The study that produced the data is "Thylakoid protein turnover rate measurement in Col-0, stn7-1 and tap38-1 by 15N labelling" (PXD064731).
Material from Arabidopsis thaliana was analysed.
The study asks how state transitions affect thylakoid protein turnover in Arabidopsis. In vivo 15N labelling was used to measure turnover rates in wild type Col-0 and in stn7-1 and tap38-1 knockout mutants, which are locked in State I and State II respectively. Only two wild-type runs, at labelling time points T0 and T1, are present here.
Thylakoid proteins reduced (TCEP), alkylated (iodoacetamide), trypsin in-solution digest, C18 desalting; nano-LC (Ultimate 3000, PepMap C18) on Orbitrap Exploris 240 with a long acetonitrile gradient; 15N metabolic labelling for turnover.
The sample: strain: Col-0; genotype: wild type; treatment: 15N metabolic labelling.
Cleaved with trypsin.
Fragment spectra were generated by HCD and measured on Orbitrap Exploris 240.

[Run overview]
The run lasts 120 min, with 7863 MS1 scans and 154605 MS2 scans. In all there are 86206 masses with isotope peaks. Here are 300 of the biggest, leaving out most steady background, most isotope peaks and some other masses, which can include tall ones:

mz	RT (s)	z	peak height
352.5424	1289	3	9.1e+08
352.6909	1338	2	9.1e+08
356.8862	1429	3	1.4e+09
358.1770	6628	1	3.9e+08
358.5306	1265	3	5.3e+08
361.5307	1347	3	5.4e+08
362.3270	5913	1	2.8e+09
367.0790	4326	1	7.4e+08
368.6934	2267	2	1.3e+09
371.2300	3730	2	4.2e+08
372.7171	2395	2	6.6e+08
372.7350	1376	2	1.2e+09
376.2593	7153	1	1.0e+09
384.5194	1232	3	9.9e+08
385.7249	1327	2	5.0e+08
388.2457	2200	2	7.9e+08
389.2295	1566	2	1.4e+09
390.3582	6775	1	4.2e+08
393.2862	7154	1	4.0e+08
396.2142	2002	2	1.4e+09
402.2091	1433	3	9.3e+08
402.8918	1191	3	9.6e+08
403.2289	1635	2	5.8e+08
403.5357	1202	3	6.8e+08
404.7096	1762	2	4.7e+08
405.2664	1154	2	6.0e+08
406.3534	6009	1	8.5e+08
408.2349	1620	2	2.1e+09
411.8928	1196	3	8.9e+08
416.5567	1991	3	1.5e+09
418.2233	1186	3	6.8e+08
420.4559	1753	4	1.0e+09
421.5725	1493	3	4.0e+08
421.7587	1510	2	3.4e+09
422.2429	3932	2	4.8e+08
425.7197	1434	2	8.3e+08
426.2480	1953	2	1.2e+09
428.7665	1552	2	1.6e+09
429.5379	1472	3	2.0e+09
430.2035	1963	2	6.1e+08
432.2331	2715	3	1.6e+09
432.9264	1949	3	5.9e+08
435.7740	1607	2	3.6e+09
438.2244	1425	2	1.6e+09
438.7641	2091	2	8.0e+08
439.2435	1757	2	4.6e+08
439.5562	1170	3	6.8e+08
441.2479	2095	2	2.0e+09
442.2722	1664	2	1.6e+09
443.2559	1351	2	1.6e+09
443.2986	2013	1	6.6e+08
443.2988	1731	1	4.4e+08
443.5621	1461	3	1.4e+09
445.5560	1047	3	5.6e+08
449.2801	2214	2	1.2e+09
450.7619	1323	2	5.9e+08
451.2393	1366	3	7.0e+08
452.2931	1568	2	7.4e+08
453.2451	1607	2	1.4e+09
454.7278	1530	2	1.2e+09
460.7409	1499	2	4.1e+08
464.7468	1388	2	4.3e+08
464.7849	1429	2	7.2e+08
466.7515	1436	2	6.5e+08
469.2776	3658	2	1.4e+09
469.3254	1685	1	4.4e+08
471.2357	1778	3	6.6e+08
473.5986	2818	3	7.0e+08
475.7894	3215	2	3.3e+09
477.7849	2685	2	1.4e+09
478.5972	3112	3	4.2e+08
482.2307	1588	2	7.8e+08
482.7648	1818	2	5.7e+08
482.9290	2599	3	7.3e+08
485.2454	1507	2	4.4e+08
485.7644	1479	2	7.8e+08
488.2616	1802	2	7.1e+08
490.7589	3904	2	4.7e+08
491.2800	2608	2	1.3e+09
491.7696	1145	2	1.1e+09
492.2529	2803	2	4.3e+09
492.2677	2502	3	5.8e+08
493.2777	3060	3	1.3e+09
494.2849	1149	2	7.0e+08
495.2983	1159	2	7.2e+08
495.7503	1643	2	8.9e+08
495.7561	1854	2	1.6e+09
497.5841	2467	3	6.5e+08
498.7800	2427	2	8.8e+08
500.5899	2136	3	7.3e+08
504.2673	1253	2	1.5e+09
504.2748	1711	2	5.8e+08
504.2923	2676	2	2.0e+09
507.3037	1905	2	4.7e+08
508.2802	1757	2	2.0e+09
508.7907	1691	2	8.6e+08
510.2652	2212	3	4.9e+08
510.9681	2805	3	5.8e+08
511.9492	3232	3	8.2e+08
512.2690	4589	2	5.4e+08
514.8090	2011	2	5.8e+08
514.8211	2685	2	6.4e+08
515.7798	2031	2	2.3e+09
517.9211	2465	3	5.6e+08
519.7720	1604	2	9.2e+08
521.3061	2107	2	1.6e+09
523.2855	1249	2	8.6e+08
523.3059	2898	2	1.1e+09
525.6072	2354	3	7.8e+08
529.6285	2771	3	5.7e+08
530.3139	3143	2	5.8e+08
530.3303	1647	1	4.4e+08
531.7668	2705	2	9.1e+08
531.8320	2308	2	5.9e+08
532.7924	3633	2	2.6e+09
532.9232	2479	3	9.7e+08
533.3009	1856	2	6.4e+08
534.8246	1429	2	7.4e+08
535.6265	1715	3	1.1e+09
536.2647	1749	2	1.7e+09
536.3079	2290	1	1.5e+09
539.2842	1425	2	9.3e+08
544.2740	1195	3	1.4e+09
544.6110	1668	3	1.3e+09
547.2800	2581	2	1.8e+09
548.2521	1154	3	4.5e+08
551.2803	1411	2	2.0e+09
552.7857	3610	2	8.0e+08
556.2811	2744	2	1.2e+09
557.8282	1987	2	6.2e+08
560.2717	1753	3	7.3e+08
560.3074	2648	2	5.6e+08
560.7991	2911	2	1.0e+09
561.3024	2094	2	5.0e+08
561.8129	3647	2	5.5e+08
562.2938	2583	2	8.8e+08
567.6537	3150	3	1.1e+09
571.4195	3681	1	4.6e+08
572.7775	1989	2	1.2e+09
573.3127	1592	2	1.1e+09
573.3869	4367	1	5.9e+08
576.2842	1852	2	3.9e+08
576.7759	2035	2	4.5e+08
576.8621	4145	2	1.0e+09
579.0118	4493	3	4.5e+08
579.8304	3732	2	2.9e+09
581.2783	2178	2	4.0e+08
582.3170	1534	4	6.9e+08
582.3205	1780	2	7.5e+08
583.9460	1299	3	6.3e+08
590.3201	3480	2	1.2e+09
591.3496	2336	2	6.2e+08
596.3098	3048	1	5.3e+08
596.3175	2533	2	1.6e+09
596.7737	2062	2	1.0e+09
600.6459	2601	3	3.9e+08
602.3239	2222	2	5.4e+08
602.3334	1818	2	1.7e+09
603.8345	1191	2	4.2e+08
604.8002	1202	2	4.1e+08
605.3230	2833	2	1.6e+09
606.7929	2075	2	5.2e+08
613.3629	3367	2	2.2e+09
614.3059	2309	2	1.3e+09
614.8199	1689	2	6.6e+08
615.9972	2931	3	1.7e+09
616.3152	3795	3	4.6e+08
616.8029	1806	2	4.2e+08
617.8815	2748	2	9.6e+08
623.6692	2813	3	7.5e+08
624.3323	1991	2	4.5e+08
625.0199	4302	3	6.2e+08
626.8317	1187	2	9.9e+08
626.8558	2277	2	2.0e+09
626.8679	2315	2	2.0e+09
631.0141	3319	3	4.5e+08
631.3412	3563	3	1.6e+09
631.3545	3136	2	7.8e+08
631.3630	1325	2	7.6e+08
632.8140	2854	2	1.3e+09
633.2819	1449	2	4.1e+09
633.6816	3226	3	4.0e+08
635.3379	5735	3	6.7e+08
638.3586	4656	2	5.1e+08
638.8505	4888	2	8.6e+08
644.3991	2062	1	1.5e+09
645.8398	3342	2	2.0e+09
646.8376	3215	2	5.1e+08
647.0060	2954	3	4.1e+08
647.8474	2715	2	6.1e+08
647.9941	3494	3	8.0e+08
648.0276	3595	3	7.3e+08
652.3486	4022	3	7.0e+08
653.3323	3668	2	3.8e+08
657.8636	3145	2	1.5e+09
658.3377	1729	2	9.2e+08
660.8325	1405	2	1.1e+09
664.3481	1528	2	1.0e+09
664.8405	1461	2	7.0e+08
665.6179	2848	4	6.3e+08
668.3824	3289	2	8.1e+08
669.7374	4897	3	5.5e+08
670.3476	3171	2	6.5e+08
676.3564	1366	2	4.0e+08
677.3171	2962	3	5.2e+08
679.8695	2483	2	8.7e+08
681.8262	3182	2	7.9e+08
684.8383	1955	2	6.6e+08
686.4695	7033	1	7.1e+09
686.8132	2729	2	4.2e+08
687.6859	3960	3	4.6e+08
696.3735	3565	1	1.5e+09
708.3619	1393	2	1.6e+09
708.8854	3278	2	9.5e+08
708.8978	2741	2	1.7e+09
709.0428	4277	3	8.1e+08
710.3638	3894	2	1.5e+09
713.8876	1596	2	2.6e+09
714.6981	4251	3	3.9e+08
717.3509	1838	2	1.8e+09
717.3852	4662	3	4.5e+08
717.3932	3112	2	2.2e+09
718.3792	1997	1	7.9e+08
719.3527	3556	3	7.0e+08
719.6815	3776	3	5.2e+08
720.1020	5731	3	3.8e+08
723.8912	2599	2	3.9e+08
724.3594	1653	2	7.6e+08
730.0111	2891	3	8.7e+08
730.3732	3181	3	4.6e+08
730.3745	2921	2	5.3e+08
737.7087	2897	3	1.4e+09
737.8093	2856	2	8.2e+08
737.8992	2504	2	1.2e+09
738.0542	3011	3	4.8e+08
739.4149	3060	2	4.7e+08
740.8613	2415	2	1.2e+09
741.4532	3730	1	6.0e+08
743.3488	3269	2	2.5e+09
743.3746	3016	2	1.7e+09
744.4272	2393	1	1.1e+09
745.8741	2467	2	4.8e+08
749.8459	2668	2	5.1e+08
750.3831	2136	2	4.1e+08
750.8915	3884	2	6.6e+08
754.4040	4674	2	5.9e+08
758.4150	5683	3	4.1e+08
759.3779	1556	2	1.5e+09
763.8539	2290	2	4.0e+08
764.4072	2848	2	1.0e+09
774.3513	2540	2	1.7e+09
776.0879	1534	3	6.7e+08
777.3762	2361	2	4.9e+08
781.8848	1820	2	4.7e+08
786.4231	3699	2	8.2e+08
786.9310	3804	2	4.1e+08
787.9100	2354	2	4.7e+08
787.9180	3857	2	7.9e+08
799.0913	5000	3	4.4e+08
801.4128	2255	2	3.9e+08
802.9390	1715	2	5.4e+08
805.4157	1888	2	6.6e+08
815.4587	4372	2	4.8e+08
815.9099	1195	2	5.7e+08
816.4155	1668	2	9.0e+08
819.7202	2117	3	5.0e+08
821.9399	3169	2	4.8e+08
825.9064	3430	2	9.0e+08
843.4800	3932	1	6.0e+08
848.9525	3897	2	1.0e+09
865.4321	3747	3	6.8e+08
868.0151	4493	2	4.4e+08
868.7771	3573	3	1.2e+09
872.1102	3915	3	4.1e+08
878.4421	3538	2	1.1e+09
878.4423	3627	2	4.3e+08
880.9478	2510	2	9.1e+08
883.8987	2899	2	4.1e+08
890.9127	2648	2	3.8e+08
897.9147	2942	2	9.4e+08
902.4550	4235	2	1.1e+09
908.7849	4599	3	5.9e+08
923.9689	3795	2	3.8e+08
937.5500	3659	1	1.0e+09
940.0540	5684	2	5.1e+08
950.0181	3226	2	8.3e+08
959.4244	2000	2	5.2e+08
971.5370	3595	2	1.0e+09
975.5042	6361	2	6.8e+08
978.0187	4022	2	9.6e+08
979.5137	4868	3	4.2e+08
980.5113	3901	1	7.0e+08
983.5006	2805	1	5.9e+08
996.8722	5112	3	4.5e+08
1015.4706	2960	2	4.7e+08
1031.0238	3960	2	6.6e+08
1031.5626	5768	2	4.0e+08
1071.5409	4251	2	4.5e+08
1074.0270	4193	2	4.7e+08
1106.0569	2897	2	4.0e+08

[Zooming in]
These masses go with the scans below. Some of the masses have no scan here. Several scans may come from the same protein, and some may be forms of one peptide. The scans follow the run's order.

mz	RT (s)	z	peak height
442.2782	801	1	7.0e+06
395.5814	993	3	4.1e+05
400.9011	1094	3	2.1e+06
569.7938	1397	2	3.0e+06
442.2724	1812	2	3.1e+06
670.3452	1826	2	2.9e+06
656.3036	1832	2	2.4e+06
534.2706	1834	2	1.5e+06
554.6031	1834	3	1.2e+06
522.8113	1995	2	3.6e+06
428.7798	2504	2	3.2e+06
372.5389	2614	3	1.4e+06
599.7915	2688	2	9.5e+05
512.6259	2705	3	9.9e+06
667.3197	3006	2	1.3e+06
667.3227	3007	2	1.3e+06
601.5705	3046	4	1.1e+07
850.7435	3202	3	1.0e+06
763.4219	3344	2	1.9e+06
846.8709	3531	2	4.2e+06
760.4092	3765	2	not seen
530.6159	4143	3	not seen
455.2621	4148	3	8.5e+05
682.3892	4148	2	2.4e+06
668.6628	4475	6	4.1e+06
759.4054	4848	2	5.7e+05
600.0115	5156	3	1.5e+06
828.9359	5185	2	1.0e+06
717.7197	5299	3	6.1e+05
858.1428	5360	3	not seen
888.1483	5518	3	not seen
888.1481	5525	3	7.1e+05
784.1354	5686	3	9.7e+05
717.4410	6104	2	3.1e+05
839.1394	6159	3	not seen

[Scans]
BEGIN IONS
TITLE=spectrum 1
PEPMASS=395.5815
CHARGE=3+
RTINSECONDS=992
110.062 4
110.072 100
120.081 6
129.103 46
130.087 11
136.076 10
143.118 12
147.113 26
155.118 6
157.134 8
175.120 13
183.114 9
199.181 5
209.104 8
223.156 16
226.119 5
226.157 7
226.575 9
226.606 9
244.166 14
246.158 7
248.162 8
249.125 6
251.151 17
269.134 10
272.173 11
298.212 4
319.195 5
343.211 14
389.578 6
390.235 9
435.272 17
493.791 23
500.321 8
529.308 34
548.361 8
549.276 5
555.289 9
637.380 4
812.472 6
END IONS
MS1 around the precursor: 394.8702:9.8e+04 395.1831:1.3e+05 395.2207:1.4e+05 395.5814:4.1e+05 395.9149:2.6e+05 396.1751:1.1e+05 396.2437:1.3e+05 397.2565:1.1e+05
Best hit: HLIAIHAGKPK
Confidence in the match: high
Peak identities:
| m/z | ion |
|---|---|
| 147.113 | y1 |
| 244.166 | y2 |
| 500.321 | y5 |
| 637.380 | y6 |
| 319.195 | y6 2+ |
| 251.151 | b2 |
| 435.272 | b4 |
| 548.361 | b5 |
| 343.211 | b6 2+ |
| 129.103 | y1-H2O |
| 130.087 | y1-NH3 |
| 226.157 | y2-H2O |
| 223.156 | a2 |
| 389.578 | p-H2O 3+ |
| 209.104 | HA internal |
| 298.212 | LIA internal |
| 110.072 | immonium H |

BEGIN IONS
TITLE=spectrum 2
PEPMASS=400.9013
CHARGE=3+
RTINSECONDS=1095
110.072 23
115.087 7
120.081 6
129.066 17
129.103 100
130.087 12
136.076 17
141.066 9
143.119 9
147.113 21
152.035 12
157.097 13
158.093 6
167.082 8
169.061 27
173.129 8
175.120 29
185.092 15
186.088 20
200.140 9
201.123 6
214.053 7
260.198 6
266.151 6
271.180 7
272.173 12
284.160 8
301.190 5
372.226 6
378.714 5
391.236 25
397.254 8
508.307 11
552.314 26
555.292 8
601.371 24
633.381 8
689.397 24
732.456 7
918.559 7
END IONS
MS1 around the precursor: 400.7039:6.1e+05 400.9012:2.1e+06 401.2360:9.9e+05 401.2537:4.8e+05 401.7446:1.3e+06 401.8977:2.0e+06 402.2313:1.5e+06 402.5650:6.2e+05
Best hit: GQPSVVHVHIK
Confidence in the match: high
Peak identities:
| m/z | ion |
|---|---|
| 147.113 | y1 |
| 260.198 | y2 |
| 397.254 | y3 |
| 633.381 | y5 |
| 732.456 | y6 |
| 918.559 | y8 |
| 508.307 | y9 2+ |
| 186.088 | b2 |
| 129.103 | y1-H2O |
| 130.087 | y1-NH3 |
| 169.061 | b2-NH3 |
| 158.093 | a2 |
| 266.151 | PSV-H2O internal |
| 284.160 | PSV internal |
| 110.072 | immonium H |

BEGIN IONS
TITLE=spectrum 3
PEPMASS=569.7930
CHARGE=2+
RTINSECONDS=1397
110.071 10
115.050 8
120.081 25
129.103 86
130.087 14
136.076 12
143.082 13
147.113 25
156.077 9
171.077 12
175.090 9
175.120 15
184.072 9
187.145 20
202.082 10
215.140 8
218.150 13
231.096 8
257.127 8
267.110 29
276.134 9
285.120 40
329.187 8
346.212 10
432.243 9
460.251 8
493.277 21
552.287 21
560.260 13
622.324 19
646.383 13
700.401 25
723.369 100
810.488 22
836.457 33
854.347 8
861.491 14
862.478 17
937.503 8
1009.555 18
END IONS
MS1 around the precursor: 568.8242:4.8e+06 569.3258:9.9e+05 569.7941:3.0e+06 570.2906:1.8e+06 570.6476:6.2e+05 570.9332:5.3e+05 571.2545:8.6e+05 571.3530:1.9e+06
Best hit: GGSTITEFQAK
Confidence in the match: high
Peak identities:
| m/z | ion |
|---|---|
| 147.113 | y1 |
| 218.150 | y2 |
| 346.212 | y3 |
| 493.277 | y4 |
| 622.324 | y5 |
| 723.369 | y6 |
| 836.457 | y7 |
| 937.503 | y8 |
| 115.050 | b2 |
| 202.082 | b3 |
| 129.103 | y1-H2O |
| 130.087 | y1-NH3 |
| 329.187 | y3-NH3 |
| 460.251 | y8-H2O 2+ |
| 184.072 | b3-H2O |
| 285.120 | b4-H2O |
| 187.145 | TI-CO internal |
| 215.140 | TI internal |
| 231.096 | TE internal |
| 276.134 | FQ internal |
| 120.081 | immonium F |

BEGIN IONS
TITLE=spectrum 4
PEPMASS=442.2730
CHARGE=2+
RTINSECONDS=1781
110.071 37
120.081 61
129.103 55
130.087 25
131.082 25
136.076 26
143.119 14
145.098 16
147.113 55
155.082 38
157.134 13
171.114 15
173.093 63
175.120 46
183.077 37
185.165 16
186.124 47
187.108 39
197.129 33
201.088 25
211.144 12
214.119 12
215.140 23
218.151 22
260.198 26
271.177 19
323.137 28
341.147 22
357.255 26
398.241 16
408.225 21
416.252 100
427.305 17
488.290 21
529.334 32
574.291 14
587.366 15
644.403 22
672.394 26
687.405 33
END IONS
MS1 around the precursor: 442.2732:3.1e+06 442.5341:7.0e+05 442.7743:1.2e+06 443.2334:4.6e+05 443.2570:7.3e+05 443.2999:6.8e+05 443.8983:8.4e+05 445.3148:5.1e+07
Best hit: APTKITPR
Confidence in the match: very low
Peak identities:
| m/z | ion |
|---|---|
| 175.120 | y1 |
| 398.241 | b4 |

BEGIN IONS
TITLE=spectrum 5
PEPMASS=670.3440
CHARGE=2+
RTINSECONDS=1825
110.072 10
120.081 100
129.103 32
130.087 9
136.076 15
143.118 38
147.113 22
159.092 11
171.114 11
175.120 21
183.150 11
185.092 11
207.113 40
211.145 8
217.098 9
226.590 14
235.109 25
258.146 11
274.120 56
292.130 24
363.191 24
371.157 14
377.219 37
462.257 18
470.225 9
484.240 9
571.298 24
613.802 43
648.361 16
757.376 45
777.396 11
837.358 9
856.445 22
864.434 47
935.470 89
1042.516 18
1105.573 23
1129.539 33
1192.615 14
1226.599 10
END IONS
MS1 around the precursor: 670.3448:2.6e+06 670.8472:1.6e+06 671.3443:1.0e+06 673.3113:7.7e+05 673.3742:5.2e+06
Best hit: FSGIASESVVSEK
Confidence in the match: high
Peak identities:
| m/z | ion |
|---|---|
| 147.113 | y1 |
| 363.191 | y3 |
| 462.257 | y4 |
| 648.361 | y6 |
| 777.396 | y7 |
| 864.434 | y8 |
| 935.470 | y9 |
| 1105.573 | y11 |
| 1192.615 | y12 |
| 235.109 | b2 |
| 292.130 | b3 |
| 129.103 | y1-H2O |
| 130.087 | y1-NH3 |
| 258.146 | y2-H2O |
| 217.098 | b2-H2O |
| 274.120 | b3-H2O |
| 207.113 | a2 |
| 143.118 | GI-CO internal |
| 171.114 | GI internal |
| 120.081 | immonium F |

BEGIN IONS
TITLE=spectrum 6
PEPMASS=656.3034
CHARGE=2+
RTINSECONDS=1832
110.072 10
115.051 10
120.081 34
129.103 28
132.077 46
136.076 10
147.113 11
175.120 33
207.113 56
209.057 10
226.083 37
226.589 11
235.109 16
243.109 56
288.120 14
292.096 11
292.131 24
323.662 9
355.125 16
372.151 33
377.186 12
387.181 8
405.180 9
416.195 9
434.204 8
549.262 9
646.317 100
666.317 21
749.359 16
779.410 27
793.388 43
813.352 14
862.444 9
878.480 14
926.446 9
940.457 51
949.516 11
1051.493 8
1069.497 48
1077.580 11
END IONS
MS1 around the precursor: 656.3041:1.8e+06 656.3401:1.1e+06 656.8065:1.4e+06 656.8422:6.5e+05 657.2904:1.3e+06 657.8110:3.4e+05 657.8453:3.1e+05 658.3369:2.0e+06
Best hit: NQEFFPGTTDR
Confidence in the match: high
Peak identities:
| m/z | ion |
|---|---|
| 175.120 | y1 |
| 549.262 | y5 |
| 646.317 | y6 |
| 323.662 | y6 2+ |
| 793.388 | y7 |
| 940.457 | y8 |
| 1069.497 | y9 |
| 243.109 | b2 |
| 372.151 | b3 |
| 1051.493 | y9-H2O |
| 226.083 | b2-NH3 |
| 355.125 | b3-NH3 |
| 405.180 | QEF internal |
| 120.081 | immonium F |
Likely also present: SFGAAVIYNNQK (2+, m/z 656.34): y1 147.113, b2 235.109, b3 292.131, b5 434.204, y5 666.317, y6 779.410, y7 878.480, y8 949.516

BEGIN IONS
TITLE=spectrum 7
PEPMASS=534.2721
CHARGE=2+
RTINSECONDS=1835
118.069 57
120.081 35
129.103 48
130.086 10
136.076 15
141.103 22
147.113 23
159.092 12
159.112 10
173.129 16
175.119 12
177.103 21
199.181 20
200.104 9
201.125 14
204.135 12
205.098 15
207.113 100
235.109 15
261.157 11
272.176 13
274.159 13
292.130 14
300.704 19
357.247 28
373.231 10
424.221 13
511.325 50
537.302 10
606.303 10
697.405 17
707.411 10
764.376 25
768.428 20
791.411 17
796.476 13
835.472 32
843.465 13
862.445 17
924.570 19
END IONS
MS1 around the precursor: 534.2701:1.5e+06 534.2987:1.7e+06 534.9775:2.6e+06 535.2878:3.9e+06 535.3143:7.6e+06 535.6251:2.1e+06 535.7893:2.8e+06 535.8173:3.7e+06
Best hit: GFVSAVSNMR
Confidence in the match: fairly high
Peak identities:
| m/z | ion |
|---|---|
| 175.119 | y1 |
| 606.303 | y5 |
| 764.376 | y7 |
| 205.098 | b2 |
| 177.103 | a2 |
| 120.081 | immonium F |

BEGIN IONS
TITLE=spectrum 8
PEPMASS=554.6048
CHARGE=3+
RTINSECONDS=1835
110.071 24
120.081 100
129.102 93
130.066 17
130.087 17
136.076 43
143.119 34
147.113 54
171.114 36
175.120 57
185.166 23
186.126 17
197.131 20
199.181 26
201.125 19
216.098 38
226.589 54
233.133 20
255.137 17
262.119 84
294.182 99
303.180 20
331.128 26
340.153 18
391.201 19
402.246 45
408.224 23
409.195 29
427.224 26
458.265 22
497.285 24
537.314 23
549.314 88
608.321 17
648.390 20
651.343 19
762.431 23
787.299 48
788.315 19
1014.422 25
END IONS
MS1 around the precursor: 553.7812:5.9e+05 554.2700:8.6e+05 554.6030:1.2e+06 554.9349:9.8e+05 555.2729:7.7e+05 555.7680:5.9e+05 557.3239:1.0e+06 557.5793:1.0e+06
Best hit: GNNRDDDLNVFVQR
Confidence in the match: high
Peak identities:
| m/z | ion |
|---|---|
| 175.120 | y1 |
| 303.180 | y2 |
| 402.246 | y3 |
| 549.314 | y4 |
| 648.390 | y5 |
| 762.431 | y6 |
| 787.299 | b7 |
| 1014.422 | b9 |
| 120.081 | immonium F |

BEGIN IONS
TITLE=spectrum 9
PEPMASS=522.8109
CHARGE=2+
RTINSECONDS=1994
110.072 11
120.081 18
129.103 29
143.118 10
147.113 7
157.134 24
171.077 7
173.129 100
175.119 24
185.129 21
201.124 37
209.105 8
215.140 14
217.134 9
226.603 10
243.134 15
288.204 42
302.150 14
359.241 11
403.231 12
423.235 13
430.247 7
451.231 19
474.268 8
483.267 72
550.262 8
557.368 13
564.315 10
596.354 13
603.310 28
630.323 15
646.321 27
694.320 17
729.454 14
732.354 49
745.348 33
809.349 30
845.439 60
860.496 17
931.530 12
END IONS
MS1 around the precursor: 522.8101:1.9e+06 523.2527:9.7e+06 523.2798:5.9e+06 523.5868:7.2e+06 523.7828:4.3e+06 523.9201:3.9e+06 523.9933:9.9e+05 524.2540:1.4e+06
Best hit: IAMTAPVITK
Confidence in the match: fairly high
Peak identities:
| m/z | ion |
|---|---|
| 147.113 | y1 |
| 557.368 | y5 |
| 729.454 | y7 |
| 860.496 | y8 |
| 931.530 | y9 |
| 185.129 | b2 |
| 129.103 | y1-H2O |
| 157.134 | a2 |
Likely also present: SLLEEDAIR (2+, m/z 523.28): y1 175.119, b2 201.124, y2 288.204, y3 359.241, y4 474.268, y5 603.310, y6 732.354, y7 845.439

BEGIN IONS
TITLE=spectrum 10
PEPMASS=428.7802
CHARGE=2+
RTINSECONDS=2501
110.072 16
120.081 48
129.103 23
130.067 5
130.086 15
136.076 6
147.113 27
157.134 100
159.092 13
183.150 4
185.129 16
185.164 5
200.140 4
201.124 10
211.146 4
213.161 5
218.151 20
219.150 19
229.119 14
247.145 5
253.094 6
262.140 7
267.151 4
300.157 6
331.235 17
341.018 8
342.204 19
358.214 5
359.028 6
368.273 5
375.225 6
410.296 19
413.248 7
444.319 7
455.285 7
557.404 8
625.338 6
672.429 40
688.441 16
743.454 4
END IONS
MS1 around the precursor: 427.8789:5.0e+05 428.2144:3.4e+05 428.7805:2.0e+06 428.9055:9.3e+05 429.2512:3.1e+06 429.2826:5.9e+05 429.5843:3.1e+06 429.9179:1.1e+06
Best hit: AIDLILAK
Confidence in the match: high
Peak identities:
| m/z | ion |
|---|---|
| 147.113 | y1 |
| 218.151 | y2 |
| 331.235 | y3 |
| 444.319 | y4 |
| 557.404 | y5 |
| 672.429 | y6 |
| 185.129 | b2 |
| 300.157 | b3 |
| 129.103 | y1-H2O |
| 130.086 | y1-NH3 |
| 200.140 | y2-H2O |
| 201.124 | y2-NH3 |
| 157.134 | a2 |
| 229.119 | ID internal |
| 342.204 | IDL internal |
| 455.285 | IDLI internal |

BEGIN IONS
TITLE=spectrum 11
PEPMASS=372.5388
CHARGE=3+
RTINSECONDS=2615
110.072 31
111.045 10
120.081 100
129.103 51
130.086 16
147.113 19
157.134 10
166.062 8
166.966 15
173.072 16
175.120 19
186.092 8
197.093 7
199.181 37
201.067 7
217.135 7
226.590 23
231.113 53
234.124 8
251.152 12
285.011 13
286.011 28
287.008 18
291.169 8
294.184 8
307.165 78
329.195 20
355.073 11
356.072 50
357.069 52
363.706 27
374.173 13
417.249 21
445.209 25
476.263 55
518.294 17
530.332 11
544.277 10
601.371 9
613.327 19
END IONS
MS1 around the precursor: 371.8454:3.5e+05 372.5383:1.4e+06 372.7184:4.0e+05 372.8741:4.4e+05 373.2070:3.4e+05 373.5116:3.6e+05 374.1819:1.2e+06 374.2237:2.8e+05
Best hit: EFLLHFGPR
Confidence in the match: high
Peak identities:
| m/z | ion |
|---|---|
| 175.120 | y1 |
| 329.195 | y3 |
| 476.263 | y4 |
| 613.327 | y5 |
| 307.165 | y5 2+ |
| 363.706 | y6 2+ |
| 110.072 | immonium H |
| 120.081 | immonium F |

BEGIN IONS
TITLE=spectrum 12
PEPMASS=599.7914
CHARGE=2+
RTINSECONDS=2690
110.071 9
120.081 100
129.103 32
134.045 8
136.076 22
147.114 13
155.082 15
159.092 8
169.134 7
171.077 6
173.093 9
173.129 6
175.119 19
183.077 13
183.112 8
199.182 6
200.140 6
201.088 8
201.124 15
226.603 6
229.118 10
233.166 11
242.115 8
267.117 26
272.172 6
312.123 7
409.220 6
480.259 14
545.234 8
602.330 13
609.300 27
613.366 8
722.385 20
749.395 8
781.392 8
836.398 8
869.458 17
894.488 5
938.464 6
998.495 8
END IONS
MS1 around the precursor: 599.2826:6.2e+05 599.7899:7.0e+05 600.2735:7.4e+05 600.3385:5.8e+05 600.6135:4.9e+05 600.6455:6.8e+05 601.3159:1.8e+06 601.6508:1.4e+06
Best hit: EAEFLEASFR
Confidence in the match: high
Peak identities:
| m/z | ion |
|---|---|
| 175.119 | y1 |
| 409.220 | y3 |
| 480.259 | y4 |
| 609.300 | y5 |
| 722.385 | y6 |
| 869.458 | y7 |
| 998.495 | y8 |
| 201.088 | b2 |
| 183.077 | b2-H2O |
| 312.123 | b3-H2O |
| 173.093 | a2 |
| 120.081 | immonium F |

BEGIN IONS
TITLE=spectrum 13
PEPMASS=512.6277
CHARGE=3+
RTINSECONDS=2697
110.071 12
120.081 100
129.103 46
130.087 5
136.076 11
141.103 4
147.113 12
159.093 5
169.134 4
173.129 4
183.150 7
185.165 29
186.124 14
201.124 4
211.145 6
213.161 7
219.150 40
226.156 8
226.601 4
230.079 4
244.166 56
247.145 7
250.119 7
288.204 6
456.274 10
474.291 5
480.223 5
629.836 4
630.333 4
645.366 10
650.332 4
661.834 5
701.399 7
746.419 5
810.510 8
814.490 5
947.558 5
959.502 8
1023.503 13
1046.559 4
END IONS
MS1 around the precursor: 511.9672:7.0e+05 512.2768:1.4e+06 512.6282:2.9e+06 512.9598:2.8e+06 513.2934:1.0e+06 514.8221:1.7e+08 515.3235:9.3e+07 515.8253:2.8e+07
Best hit: FVNDLHGLISPVPK
Confidence in the match: fairly high
Peak identities:
| m/z | ion |
|---|---|
| 147.113 | y1 |
| 244.166 | y2 |
| 810.510 | y8 |
| 474.291 | y9 2+ |
| 645.366 | y12 2+ |
| 247.145 | b2 |
| 129.103 | y1-H2O |
| 130.087 | y1-NH3 |
| 226.156 | y2-H2O |
| 219.150 | a2 |
| 173.129 | IS-CO internal |
| 201.124 | IS internal |
| 230.079 | ND internal |
| 480.223 | NDLH internal |
| 110.071 | immonium H |
| 120.081 | immonium F |

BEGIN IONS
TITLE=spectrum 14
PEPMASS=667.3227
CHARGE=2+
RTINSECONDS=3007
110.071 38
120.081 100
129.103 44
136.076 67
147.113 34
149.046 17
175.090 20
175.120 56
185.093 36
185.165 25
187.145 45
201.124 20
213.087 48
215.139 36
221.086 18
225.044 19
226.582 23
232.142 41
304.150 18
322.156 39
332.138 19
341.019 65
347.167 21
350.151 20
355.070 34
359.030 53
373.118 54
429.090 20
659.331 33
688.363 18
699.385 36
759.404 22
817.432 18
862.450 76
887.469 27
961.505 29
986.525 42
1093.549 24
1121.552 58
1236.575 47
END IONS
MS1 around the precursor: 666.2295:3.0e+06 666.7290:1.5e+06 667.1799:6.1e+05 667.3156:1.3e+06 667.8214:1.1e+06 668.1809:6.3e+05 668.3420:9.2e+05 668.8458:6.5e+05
Best hit: PDC(+57.02)VYTFYLR
Confidence in the match: high
Peak identities:
| m/z | ion |
|---|---|
| 175.120 | y1 |
| 699.385 | y5 |
| 862.450 | y6 |
| 1121.552 | y8 |
| 1236.575 | y9 |
| 213.087 | b2 |
| 373.118 | b3 |
| 185.093 | a2 |
| 120.081 | immonium F |
| 136.076 | immonium Y |

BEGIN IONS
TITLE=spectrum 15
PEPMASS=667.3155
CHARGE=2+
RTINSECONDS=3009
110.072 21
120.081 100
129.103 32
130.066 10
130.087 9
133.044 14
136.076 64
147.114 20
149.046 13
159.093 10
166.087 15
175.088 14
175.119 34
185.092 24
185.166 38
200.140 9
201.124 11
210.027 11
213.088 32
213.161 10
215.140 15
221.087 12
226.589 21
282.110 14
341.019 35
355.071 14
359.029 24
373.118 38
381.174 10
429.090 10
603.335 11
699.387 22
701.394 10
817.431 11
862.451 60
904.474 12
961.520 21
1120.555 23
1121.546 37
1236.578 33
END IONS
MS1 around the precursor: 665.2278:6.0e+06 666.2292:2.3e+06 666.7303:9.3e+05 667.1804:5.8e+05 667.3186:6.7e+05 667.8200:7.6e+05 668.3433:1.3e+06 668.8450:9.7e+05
Same precursor as scan 14 and at about the same time. Recurring here: scan 14's b2, b3, y1, y5, y6, y8 and y9.
Best hit: PDC(+57.02)VYTFYLR
Confidence in the match: high
Peak identities:
| m/z | ion |
|---|---|
| 175.119 | y1 |
| 699.387 | y5 |
| 862.451 | y6 |
| 961.520 | y7 |
| 1121.546 | y8 |
| 1236.578 | y9 |
| 213.088 | b2 |
| 373.118 | b3 |
| 185.092 | a2 |
| 120.081 | immonium F |
| 133.044 | immonium C(cam) |
| 136.076 | immonium Y |

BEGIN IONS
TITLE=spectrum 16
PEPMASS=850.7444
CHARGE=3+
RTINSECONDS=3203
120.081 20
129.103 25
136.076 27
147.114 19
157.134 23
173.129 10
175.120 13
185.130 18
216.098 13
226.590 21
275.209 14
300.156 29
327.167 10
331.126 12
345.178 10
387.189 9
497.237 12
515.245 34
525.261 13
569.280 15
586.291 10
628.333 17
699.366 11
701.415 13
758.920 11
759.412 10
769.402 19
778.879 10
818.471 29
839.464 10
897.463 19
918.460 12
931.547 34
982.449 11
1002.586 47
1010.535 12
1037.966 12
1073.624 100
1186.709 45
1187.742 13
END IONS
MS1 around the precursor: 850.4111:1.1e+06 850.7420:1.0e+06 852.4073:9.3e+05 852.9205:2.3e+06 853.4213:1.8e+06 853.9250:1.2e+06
Best hit: LSGSLQDEYSC(+57.02)GELIQSLHDAAR isolated at M+1
Confidence in the match: fairly high
Peak identities:
| m/z | ion |
|---|---|
| 175.120 | y1 |
| 569.280 | y5 |
| 769.402 | y7 |
| 897.463 | y8 |
| 1010.535 | y9 |
| 778.879 | y14 2+ |
| 982.449 | y17 2+ |
| 345.178 | b4 |
| 1037.966 | y18-NH3 2+ |
| 327.167 | b4-H2O |
| 173.129 | a2 |
| 300.156 | GEL internal |
| 136.076 | immonium Y |

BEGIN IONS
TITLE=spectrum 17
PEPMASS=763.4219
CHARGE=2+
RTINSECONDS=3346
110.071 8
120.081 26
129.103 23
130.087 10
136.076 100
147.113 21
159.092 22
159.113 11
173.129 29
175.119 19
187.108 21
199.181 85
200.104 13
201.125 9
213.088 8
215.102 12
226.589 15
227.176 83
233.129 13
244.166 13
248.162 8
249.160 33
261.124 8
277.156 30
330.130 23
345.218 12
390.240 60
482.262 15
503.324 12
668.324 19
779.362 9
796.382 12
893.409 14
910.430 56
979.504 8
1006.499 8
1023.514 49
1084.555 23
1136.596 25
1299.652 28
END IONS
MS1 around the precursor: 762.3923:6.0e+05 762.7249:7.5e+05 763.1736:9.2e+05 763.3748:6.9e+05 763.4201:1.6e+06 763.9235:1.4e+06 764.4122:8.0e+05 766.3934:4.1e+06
Best hit: LLYLLNQGESFTK
Confidence in the match: high
Peak identities:
| m/z | ion |
|---|---|
| 147.113 | y1 |
| 248.162 | y2 |
| 482.262 | y4 |
| 668.324 | y6 |
| 796.382 | y7 |
| 910.430 | y8 |
| 1023.514 | y9 |
| 1136.596 | y10 |
| 1299.652 | y11 |
| 227.176 | b2 |
| 390.240 | b3 |
| 503.324 | b4 |
| 129.103 | y1-H2O |
| 130.087 | y1-NH3 |
| 779.362 | y7-NH3 |
| 893.409 | y8-NH3 |
| 199.181 | a2 |
| 249.160 | LY-CO internal |
| 277.156 | LY internal |
| 120.081 | immonium F |
| 136.076 | immonium Y |

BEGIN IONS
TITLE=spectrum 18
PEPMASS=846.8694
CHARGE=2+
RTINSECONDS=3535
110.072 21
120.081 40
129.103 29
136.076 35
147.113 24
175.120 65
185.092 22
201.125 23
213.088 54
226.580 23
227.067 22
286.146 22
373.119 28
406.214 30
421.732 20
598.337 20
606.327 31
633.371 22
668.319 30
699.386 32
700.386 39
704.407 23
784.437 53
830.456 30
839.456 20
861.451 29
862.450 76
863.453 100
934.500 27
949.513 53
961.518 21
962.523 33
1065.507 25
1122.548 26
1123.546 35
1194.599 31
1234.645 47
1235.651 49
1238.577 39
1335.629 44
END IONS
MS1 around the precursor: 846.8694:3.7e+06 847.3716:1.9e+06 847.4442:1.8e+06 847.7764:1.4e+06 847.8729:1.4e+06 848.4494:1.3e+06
Relative to scan 14, this peptide measures about 359.09 Da heavier. Recurring here: scan 14's y1, y5 and y6.
Best hit: EDDPDC(+57.02)VYTFYLR
Confidence in the match: fairly high
Peak identities:
| m/z | ion |
|---|---|
| 175.120 | y1 |
| 598.337 | y4 |
| 699.386 | y5 |
| 862.450 | y6 |
| 961.518 | y7 |
| 227.067 | b2-H2O |
| 373.119 | PDC(+57.02) internal |
| 120.081 | immonium F |
| 136.076 | immonium Y |

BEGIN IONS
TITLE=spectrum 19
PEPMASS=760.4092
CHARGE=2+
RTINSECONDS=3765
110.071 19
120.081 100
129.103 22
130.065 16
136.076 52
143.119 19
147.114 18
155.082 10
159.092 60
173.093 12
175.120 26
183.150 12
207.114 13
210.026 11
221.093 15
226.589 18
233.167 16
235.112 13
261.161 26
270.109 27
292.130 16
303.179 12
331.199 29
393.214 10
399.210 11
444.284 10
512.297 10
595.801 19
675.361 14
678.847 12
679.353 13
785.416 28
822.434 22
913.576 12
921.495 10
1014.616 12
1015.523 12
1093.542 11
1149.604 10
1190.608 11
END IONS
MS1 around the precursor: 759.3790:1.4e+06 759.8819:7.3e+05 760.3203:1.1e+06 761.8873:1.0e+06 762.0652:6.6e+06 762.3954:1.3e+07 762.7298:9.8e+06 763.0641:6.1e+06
Best hit: ATSDMTGLLSVLPSK
Confidence in the match: fairly high
Peak identities:
| m/z | ion |
|---|---|
| 147.114 | y1 |
| 331.199 | y3 |
| 444.284 | y4 |
| 913.576 | y9 |
| 1014.616 | y10 |
| 173.093 | b2 |
| 129.103 | y1-H2O |
| 155.082 | b2-H2O |

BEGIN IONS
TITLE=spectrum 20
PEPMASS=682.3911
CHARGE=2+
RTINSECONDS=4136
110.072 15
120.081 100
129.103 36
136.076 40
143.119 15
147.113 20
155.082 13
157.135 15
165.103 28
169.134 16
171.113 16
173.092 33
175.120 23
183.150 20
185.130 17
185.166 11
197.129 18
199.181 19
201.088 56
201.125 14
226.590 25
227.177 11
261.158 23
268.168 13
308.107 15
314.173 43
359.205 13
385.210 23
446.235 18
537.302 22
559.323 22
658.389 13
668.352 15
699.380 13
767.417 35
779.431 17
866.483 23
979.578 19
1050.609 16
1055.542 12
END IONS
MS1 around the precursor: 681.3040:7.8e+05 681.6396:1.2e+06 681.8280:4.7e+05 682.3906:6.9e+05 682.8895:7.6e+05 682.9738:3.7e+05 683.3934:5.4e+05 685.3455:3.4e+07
Best hit: AELALVVMYLNK
Confidence in the match: high
Peak identities:
| m/z | ion |
|---|---|
| 147.113 | y1 |
| 261.158 | y2 |
| 537.302 | y4 |
| 668.352 | y5 |
| 767.417 | y6 |
| 866.483 | y7 |
| 979.578 | y8 |
| 1050.609 | y9 |
| 201.088 | b2 |
| 314.173 | b3 |
| 385.210 | b4 |
| 129.103 | y1-H2O |
| 173.092 | a2 |
| 157.135 | LA-CO internal |
| 185.130 | LA internal |
| 136.076 | immonium Y |

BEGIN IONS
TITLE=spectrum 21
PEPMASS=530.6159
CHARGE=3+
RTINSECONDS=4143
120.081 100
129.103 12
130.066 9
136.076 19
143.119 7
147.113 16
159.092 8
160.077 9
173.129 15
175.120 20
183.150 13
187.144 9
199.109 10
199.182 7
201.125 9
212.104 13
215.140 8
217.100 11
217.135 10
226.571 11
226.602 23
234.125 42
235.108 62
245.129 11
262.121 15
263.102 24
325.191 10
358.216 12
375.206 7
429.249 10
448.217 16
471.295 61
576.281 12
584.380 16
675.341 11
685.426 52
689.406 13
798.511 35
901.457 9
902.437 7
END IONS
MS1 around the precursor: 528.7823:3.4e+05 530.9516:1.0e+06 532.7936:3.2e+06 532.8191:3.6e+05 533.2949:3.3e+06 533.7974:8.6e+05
Best hit: PFLAFLPEVQSADR
Confidence in the match: high
Peak identities:
| m/z | ion |
|---|---|
| 175.120 | y1 |
| 448.217 | y4 |
| 576.281 | y5 |
| 675.341 | y6 |
| 901.457 | y8 |
| 245.129 | b2 |
| 358.216 | b3 |
| 429.249 | b4 |
| 689.406 | b6 |
| 217.135 | a2 |
| 120.081 | immonium F |

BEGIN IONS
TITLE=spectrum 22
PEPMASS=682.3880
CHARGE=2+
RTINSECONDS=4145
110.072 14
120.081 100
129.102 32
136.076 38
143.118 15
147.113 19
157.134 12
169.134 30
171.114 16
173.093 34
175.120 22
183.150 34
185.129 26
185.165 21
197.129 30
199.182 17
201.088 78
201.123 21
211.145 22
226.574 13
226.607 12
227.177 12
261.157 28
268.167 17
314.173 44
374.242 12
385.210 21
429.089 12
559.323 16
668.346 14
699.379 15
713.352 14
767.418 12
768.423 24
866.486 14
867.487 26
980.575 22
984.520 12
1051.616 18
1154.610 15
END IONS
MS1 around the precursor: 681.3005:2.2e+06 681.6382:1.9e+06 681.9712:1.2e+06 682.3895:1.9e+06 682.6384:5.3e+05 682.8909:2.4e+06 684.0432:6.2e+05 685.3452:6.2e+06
The same precursor as scan 20 and at about the same time. Shared peaks include scan 20's b2, b3, b4, y1, y2, y5, y6 and y7.
Best hit: AELALVVMYLNK
Confidence in the match: high
Peak identities:
| m/z | ion |
|---|---|
| 147.113 | y1 |
| 261.157 | y2 |
| 374.242 | y3 |
| 668.346 | y5 |
| 767.418 | y6 |
| 866.486 | y7 |
| 201.088 | b2 |
| 314.173 | b3 |
| 385.210 | b4 |
| 129.102 | y1-H2O |
| 173.093 | a2 |
| 136.076 | immonium Y |

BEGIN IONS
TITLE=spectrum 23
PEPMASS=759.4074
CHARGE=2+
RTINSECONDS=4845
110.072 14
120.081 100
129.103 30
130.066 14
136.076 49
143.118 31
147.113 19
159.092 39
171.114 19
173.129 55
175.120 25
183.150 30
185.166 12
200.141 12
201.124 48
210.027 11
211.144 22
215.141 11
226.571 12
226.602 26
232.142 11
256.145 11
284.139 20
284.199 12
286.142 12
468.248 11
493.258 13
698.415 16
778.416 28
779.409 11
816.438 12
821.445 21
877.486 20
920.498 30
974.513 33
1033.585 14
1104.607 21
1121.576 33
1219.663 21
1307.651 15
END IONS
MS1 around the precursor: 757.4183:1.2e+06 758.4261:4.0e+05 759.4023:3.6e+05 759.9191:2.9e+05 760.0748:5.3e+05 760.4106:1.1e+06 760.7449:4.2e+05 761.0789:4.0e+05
Best hit: LPWFSAAWLGVDR
Confidence in the match: fairly high
Peak identities:
| m/z | ion |
|---|---|
| 175.120 | y1 |
| 816.438 | y7 |
| 974.513 | y9 |
| 1121.576 | y10 |
| 1307.651 | y11 |
| 211.144 | b2 |
| 183.150 | a2 |
| 120.081 | immonium F |
| 159.092 | immonium W |

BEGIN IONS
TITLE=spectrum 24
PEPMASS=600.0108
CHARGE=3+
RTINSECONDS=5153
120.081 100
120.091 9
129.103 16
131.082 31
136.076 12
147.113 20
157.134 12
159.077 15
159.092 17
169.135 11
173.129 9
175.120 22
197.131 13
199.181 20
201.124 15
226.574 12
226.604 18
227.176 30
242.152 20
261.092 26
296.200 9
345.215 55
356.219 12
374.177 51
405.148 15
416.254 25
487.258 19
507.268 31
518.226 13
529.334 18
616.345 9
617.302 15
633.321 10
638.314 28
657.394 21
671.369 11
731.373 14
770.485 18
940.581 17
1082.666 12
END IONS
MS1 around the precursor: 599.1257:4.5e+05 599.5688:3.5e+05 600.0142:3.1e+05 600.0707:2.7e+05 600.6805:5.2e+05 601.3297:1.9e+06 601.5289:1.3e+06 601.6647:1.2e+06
Best hit: SAMDIVVAAGLLQLAPTK
Confidence in the match: high
Peak identities:
| m/z | ion |
|---|---|
| 147.113 | y1 |
| 345.215 | y3 |
| 416.254 | y4 |
| 529.334 | y5 |
| 657.394 | y6 |
| 770.485 | y7 |
| 940.581 | y9 |
| 1082.666 | y11 |
| 159.077 | b2 |
| 405.148 | b4 |
| 518.226 | b5 |
| 617.302 | b6 |
| 129.103 | y1-H2O |
| 131.082 | a2 |
| 242.152 | VAA internal |

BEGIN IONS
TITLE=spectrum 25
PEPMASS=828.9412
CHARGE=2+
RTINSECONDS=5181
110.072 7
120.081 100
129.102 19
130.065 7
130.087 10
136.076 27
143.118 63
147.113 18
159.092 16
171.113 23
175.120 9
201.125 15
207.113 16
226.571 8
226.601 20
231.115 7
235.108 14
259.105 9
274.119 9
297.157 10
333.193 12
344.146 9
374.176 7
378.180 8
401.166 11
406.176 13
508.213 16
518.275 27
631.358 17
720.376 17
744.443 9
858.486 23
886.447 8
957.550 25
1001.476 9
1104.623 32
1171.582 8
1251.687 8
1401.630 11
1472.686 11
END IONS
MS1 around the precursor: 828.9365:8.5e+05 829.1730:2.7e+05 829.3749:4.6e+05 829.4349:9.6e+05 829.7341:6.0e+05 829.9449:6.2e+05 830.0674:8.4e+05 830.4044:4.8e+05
Best hit: FSGNFFVNLLGQWK
Confidence in the match: fairly high
Peak identities:
| m/z | ion |
|---|---|
| 147.113 | y1 |
| 333.193 | y2 |
| 518.275 | y4 |
| 631.358 | y5 |
| 744.443 | y6 |
| 858.486 | y7 |
| 957.550 | y8 |
| 1104.623 | y9 |
| 1251.687 | y10 |
| 235.108 | b2 |
| 406.176 | b4 |
| 129.102 | y1-H2O |
| 130.087 | y1-NH3 |
| 274.119 | b3-H2O |
| 207.113 | a2 |
| 378.180 | a4 |
| 259.105 | SGN internal |
| 120.081 | immonium F |
| 159.092 | immonium W |
Likely also present: GIDDIMVSLAANDGIDWFDYKK (3+, m/z 829.41): b2 171.113, b4 401.166, y6 886.447, y7 1001.476, y9 1171.582

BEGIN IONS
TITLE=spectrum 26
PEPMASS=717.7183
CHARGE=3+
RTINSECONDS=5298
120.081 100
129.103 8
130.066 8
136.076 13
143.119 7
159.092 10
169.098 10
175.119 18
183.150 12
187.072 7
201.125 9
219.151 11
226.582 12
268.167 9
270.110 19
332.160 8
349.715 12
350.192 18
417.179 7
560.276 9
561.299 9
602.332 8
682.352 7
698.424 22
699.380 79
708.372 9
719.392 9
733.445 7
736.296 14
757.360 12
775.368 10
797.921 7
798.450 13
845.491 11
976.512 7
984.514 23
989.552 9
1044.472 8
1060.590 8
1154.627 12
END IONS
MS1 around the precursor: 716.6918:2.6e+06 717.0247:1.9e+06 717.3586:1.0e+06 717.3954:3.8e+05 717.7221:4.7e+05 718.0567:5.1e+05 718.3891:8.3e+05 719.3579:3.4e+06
Best hit: LSDFPRPFWLALFVEGTR
Confidence in the match: fairly high
Peak identities:
| m/z | ion |
|---|---|
| 175.119 | y1 |
| 561.299 | y5 |
| 708.372 | y6 |
| 201.125 | b2 |
| 560.276 | b5 |
| 120.081 | immonium F |
| 159.092 | immonium W |

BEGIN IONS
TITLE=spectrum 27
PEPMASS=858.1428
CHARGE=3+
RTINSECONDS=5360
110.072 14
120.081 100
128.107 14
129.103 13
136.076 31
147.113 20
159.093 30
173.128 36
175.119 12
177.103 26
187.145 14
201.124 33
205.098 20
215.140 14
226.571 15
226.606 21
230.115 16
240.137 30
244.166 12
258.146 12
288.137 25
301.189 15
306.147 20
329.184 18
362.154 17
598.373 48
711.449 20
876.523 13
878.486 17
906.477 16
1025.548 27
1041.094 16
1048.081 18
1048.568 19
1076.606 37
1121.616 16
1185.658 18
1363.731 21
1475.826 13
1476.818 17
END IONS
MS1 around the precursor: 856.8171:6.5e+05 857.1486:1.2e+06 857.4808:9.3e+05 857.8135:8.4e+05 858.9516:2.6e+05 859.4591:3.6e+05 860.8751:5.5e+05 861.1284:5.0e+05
Best hit: VTGAFGFITSIISC(+57.02)YQ(+0.98)LLPTRPK isolated at M+2
Confidence in the match: medium
Other contenders: VTGAFGFITSIISC(+57.02)YQLLPTRPK isolated at M+3 - very low
Either deamidation, or the instrument picked a heavier isotope.
Peak identities under the best match:
| m/z | ion |
|---|---|
| 147.113 | y1 |
| 244.166 | y2 |
| 598.373 | y5 |
| 711.449 | y6 |
| 1048.081 | y18 2+ |
| 1121.616 | y19 2+ |
| 201.124 | b2 |
| 258.146 | b3 |
| 329.184 | b4 |
| 129.103 | y1-H2O |
| 240.137 | b3-H2O |
| 173.128 | a2 |
| 301.189 | a4 |
| 177.103 | FG-CO internal |
| 187.145 | IT-CO internal |
| 205.098 | FG internal |
| 215.140 | IT internal |
| 230.115 | TGA internal |
| 120.081 | immonium F |
| 136.076 | immonium Y |

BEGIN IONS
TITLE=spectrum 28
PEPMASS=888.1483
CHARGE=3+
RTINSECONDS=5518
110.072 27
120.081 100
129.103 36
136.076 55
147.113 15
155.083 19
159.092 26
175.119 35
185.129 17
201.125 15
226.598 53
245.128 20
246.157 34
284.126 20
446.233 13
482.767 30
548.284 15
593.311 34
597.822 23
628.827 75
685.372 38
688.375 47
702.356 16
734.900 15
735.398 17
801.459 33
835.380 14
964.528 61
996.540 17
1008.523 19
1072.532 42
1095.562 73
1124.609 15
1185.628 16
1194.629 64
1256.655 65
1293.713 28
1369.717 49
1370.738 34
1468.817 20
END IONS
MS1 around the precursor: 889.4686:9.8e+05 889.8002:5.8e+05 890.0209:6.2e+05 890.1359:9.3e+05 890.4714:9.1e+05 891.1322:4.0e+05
Best hit: (+42.01)-GTTLDVSRAELALVVMYLNKAEAR
Confidence in the match: high
Peak identities:
| m/z | ion |
|---|---|
| 175.119 | y1 |
| 246.157 | y2 |
| 446.233 | y4 |
| 688.375 | y6 |
| 801.459 | y7 |
| 964.528 | y8 |
| 482.767 | y8 2+ |
| 1095.562 | y9 |
| 548.284 | y9 2+ |
| 1194.629 | y10 |
| 597.822 | y10 2+ |
| 1293.713 | y11 |
| 1124.609 | y20 2+ |
| 1072.532 | b10 |
| 1185.628 | b11 |
| 593.311 | b11 2+ |
| 1256.655 | b12 |
| 628.827 | b12 2+ |
| 1369.717 | b13 |
| 685.372 | b13 2+ |
| 1468.817 | b14 |
| 734.900 | b14 2+ |
| 284.126 | b3-H2O |
| 185.129 | LA internal |
| 136.076 | immonium Y |
| 735.398 | b14 2+ M+1 |

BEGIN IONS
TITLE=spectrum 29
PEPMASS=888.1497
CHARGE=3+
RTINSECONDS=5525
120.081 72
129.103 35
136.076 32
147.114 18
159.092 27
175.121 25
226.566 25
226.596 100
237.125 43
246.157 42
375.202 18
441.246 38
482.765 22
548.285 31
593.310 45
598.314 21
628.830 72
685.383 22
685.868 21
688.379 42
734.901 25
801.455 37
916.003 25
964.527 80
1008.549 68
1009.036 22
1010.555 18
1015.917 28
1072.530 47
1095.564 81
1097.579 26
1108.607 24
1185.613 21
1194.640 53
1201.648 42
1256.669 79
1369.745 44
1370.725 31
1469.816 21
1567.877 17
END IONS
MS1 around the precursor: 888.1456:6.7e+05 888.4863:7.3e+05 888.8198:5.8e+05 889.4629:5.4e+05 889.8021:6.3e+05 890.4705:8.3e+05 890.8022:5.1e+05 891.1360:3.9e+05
Same precursor as scan 28 and at about the same time. The peaks in common include scan 28's y2, y6, y7, y8, y8 2+, y9, y9 2+ and y10.
Best hit: (+42.01)-GTTLDVSRAELALVVMYLNKAEAR
Confidence in the match: high
Peak identities:
| m/z | ion |
|---|---|
| 175.121 | y1 |
| 246.157 | y2 |
| 375.202 | y3 |
| 688.379 | y6 |
| 801.455 | y7 |
| 964.527 | y8 |
| 482.765 | y8 2+ |
| 1095.564 | y9 |
| 548.285 | y9 2+ |
| 1194.640 | y10 |
| 1072.530 | b10 |
| 1185.613 | b11 |
| 593.310 | b11 2+ |
| 1256.669 | b12 |
| 628.830 | b12 2+ |
| 1369.745 | b13 |
| 685.383 | b13 2+ |
| 734.901 | b14 2+ |
| 1567.877 | b15 |
| 1008.549 | y18-H2O 2+ |
| 1009.036 | y18-NH3 2+ |
| 136.076 | immonium Y |

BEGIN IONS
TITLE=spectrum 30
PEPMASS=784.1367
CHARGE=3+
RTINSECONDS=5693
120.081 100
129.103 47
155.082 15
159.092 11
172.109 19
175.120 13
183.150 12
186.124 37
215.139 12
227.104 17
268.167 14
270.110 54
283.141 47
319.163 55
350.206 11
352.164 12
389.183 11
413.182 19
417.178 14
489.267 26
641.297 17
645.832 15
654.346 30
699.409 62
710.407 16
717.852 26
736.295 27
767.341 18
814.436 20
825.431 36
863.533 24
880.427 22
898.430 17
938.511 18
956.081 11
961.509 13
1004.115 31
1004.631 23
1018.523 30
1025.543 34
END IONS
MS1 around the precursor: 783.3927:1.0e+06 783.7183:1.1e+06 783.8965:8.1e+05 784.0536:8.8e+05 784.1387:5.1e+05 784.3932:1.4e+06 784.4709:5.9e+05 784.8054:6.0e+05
Best hit: ELTPAITVLQLFLSSPRPVLR
Confidence in the match: low
Peak identities:
| m/z | ion |
|---|---|
| 175.120 | y1 |
| 863.533 | y15 2+ |
| 1004.115 | y18 2+ |
| 215.139 | a2 |
| 120.081 | immonium F |

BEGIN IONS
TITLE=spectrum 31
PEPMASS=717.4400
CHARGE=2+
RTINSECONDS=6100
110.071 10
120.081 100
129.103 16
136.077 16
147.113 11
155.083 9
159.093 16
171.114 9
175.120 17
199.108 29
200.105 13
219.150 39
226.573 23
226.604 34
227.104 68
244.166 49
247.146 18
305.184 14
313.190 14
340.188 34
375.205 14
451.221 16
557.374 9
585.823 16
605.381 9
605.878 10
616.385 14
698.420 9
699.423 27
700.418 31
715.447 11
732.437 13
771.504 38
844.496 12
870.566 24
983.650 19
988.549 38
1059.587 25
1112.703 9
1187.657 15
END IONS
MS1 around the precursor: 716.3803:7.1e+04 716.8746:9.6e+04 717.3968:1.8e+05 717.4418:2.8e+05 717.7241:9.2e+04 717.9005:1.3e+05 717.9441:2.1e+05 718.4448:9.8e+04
Best hit: (-17.03)-QIPELVTLSLLPK
Confidence in the match: high
Peak identities:
| m/z | ion |
|---|---|
| 147.113 | y1 |
| 244.166 | y2 |
| 557.374 | y5 |
| 771.504 | y7 |
| 870.566 | y8 |
| 983.650 | y9 |
| 1112.703 | y10 |
| 605.381 | y11 2+ |
| 451.221 | b4 |
| 129.103 | y1-H2O |
| 340.188 | IPE internal |
| 605.878 | y11 2+ M+1 |
Likely also present: FVQAGSEVSALLGR (2+, m/z 717.39): y1 175.120, b2 247.146, b3 375.205, y6 616.385, y7 715.447, y8 844.496, y10 988.549, y11 1059.587

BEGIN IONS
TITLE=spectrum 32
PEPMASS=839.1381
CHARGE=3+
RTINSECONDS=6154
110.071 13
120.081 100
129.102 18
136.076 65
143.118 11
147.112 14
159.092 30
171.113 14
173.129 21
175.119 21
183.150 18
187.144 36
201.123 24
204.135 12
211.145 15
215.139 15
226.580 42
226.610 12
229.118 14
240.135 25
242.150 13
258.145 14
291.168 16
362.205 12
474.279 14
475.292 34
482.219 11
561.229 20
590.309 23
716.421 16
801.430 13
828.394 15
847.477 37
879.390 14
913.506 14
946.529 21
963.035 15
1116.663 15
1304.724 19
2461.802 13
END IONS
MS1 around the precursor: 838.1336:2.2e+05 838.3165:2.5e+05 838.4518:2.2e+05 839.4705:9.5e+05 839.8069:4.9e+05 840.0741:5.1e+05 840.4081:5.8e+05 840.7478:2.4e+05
Best hit: GTVMELGITPIVTSGLVMQLLAGSK
Confidence in the match: fairly high
Peak identities:
| m/z | ion |
|---|---|
| 147.112 | y1 |
| 291.168 | y3 |
| 362.205 | y4 |
| 475.292 | y5 |
| 716.421 | y7 |
| 847.477 | y8 |
| 946.529 | y9 |
| 1116.663 | y11 |
| 1304.724 | y13 |
| 258.145 | b3 |
| 801.430 | b8 |
| 129.102 | y1-H2O |
| 240.135 | b3-H2O |
| 242.150 | LAG internal |

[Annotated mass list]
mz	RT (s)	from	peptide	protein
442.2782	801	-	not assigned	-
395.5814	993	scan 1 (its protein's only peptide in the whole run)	HLIAIHAGKPK	PLC2 (rests on one peptide)
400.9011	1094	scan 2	GQPSVVHVHIK	LPAT2
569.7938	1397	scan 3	GGSTITEFQAK	BTR1
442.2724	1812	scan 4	APTKITPR (only a guess)	PEX11D, if the peptide is right
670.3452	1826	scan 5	FSGIASESVVSEK	SOUL-1
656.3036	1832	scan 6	NQEFFPGTTDR	BTR1
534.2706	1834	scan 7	GFVSAVSNMR	LPAT2
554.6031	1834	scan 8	GNNRDDDLNVFVQR	hypothetical protein (A0A7G2F653)
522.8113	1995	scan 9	IAMTAPVITK	SOUL-1
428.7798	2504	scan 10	AIDLILAK	BTR1
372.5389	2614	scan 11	EFLLHFGPR	hypothetical protein (A0A7G2F653)
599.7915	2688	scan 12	EAEFLEASFR	hypothetical protein (A0A7G2F653)
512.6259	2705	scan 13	FVNDLHGLISPVPK	PEX11D
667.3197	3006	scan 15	PDC(+57.02)VYTFYLR	PLAT1
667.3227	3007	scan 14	PDC(+57.02)VYTFYLR	PLAT1
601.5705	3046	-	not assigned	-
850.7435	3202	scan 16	LSGSLQDEYSC(+57.02)GELIQSLHDAAR isolated at M+1	hypothetical protein (A0A7G2F653)
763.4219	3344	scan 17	LLYLLNQGESFTK	At4g34450
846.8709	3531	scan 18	EDDPDC(+57.02)VYTFYLR	PLAT1
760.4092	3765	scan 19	ATSDMTGLLSVLPSK	PAA1
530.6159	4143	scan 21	PFLAFLPEVQSADR	Translocon Sec61/SecY plug domain-containing protein (A0A654EF34)
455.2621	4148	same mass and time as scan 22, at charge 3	AELALVVMYLNK	PEX11D
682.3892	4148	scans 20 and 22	AELALVVMYLNK	PEX11D
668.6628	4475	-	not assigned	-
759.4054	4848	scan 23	LPWFSAAWLGVDR	hypothetical protein (A0A7G2F653)
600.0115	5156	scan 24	SAMDIVVAAGLLQLAPTK	PEX11D
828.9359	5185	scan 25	FSGNFFVNLLGQWK	Translocon Sec61/SecY plug domain-containing protein (A0A654EF34)
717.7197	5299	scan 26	LSDFPRPFWLALFVEGTR	LPAT2
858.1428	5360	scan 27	VTGAFGFITSIISC(+57.02)YQ(+0.98)LLPTRPK isolated at M+2 (uncertain)	PEX11D
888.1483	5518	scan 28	(+42.01)-GTTLDVSRAELALVVMYLNKAEAR	PEX11D
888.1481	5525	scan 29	(+42.01)-GTTLDVSRAELALVVMYLNKAEAR	PEX11D
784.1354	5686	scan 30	ELTPAITVLQLFLSSPRPVLR (uncertain)	At4g34450, if the peptide is right
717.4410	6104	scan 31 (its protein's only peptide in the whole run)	(-17.03)-QIPELVTLSLLPK	T1J1.5 (rests on one peptide)
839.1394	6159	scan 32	GTVMELGITPIVTSGLVMQLLAGSK	Translocon Sec61/SecY plug domain-containing protein (A0A654EF34)

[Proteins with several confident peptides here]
- Scans 2, 7 and 26: 3 peptides of 1-acyl-sn-glycerol-3-phosphate acyltransferase 2 (LPAT2, Q8LG50). These scans cover residues 157-174, 205-214 and 242-252 of its 389 residues.
- Scans 3, 6 and 10: 3 peptides of Protein BTR1 (BTR1, Q9LZ82). These scans cover residues 53-63, 73-83 and 183-190 of its 313 residues.
- Scans 5 and 9: 2 peptides of SOUL heme-binding family protein (SOUL-1, F4IRX7). These scans cover residues 104-113 and 191-203 of its 246 residues.
- Scans 8, 11, 12, 16 and 23: 5 peptides of hypothetical protein (AT9943_LOCUS18461, A0A7G2F653). These scans cover residues 237-259, 274-286, 313-326, 459-467 and 740-749 of its 1016 residues.
- Scans 13, 20, 22, 24, 27, 28 and 29: 5 peptides of Peroxisomal membrane protein 11D (PEX11D, O80845). These scans cover residues 2-25, 66-79, 188-205 and 210-232 of its 236 residues. Scan 4 may belong here too.
- Scans 14, 15 and 18: 2 peptides of PLAT domain-containing protein 1 (PLAT1, O65660). These scans cover residues 24-36 of its 181 residues.
- Scans 21, 25 and 32: 3 peptides of Translocon Sec61/SecY plug domain-containing protein (AN1_LOCUS2975, A0A654EF34). These scans cover residues 13-26, 76-100 and 315-328 of its 475 residues.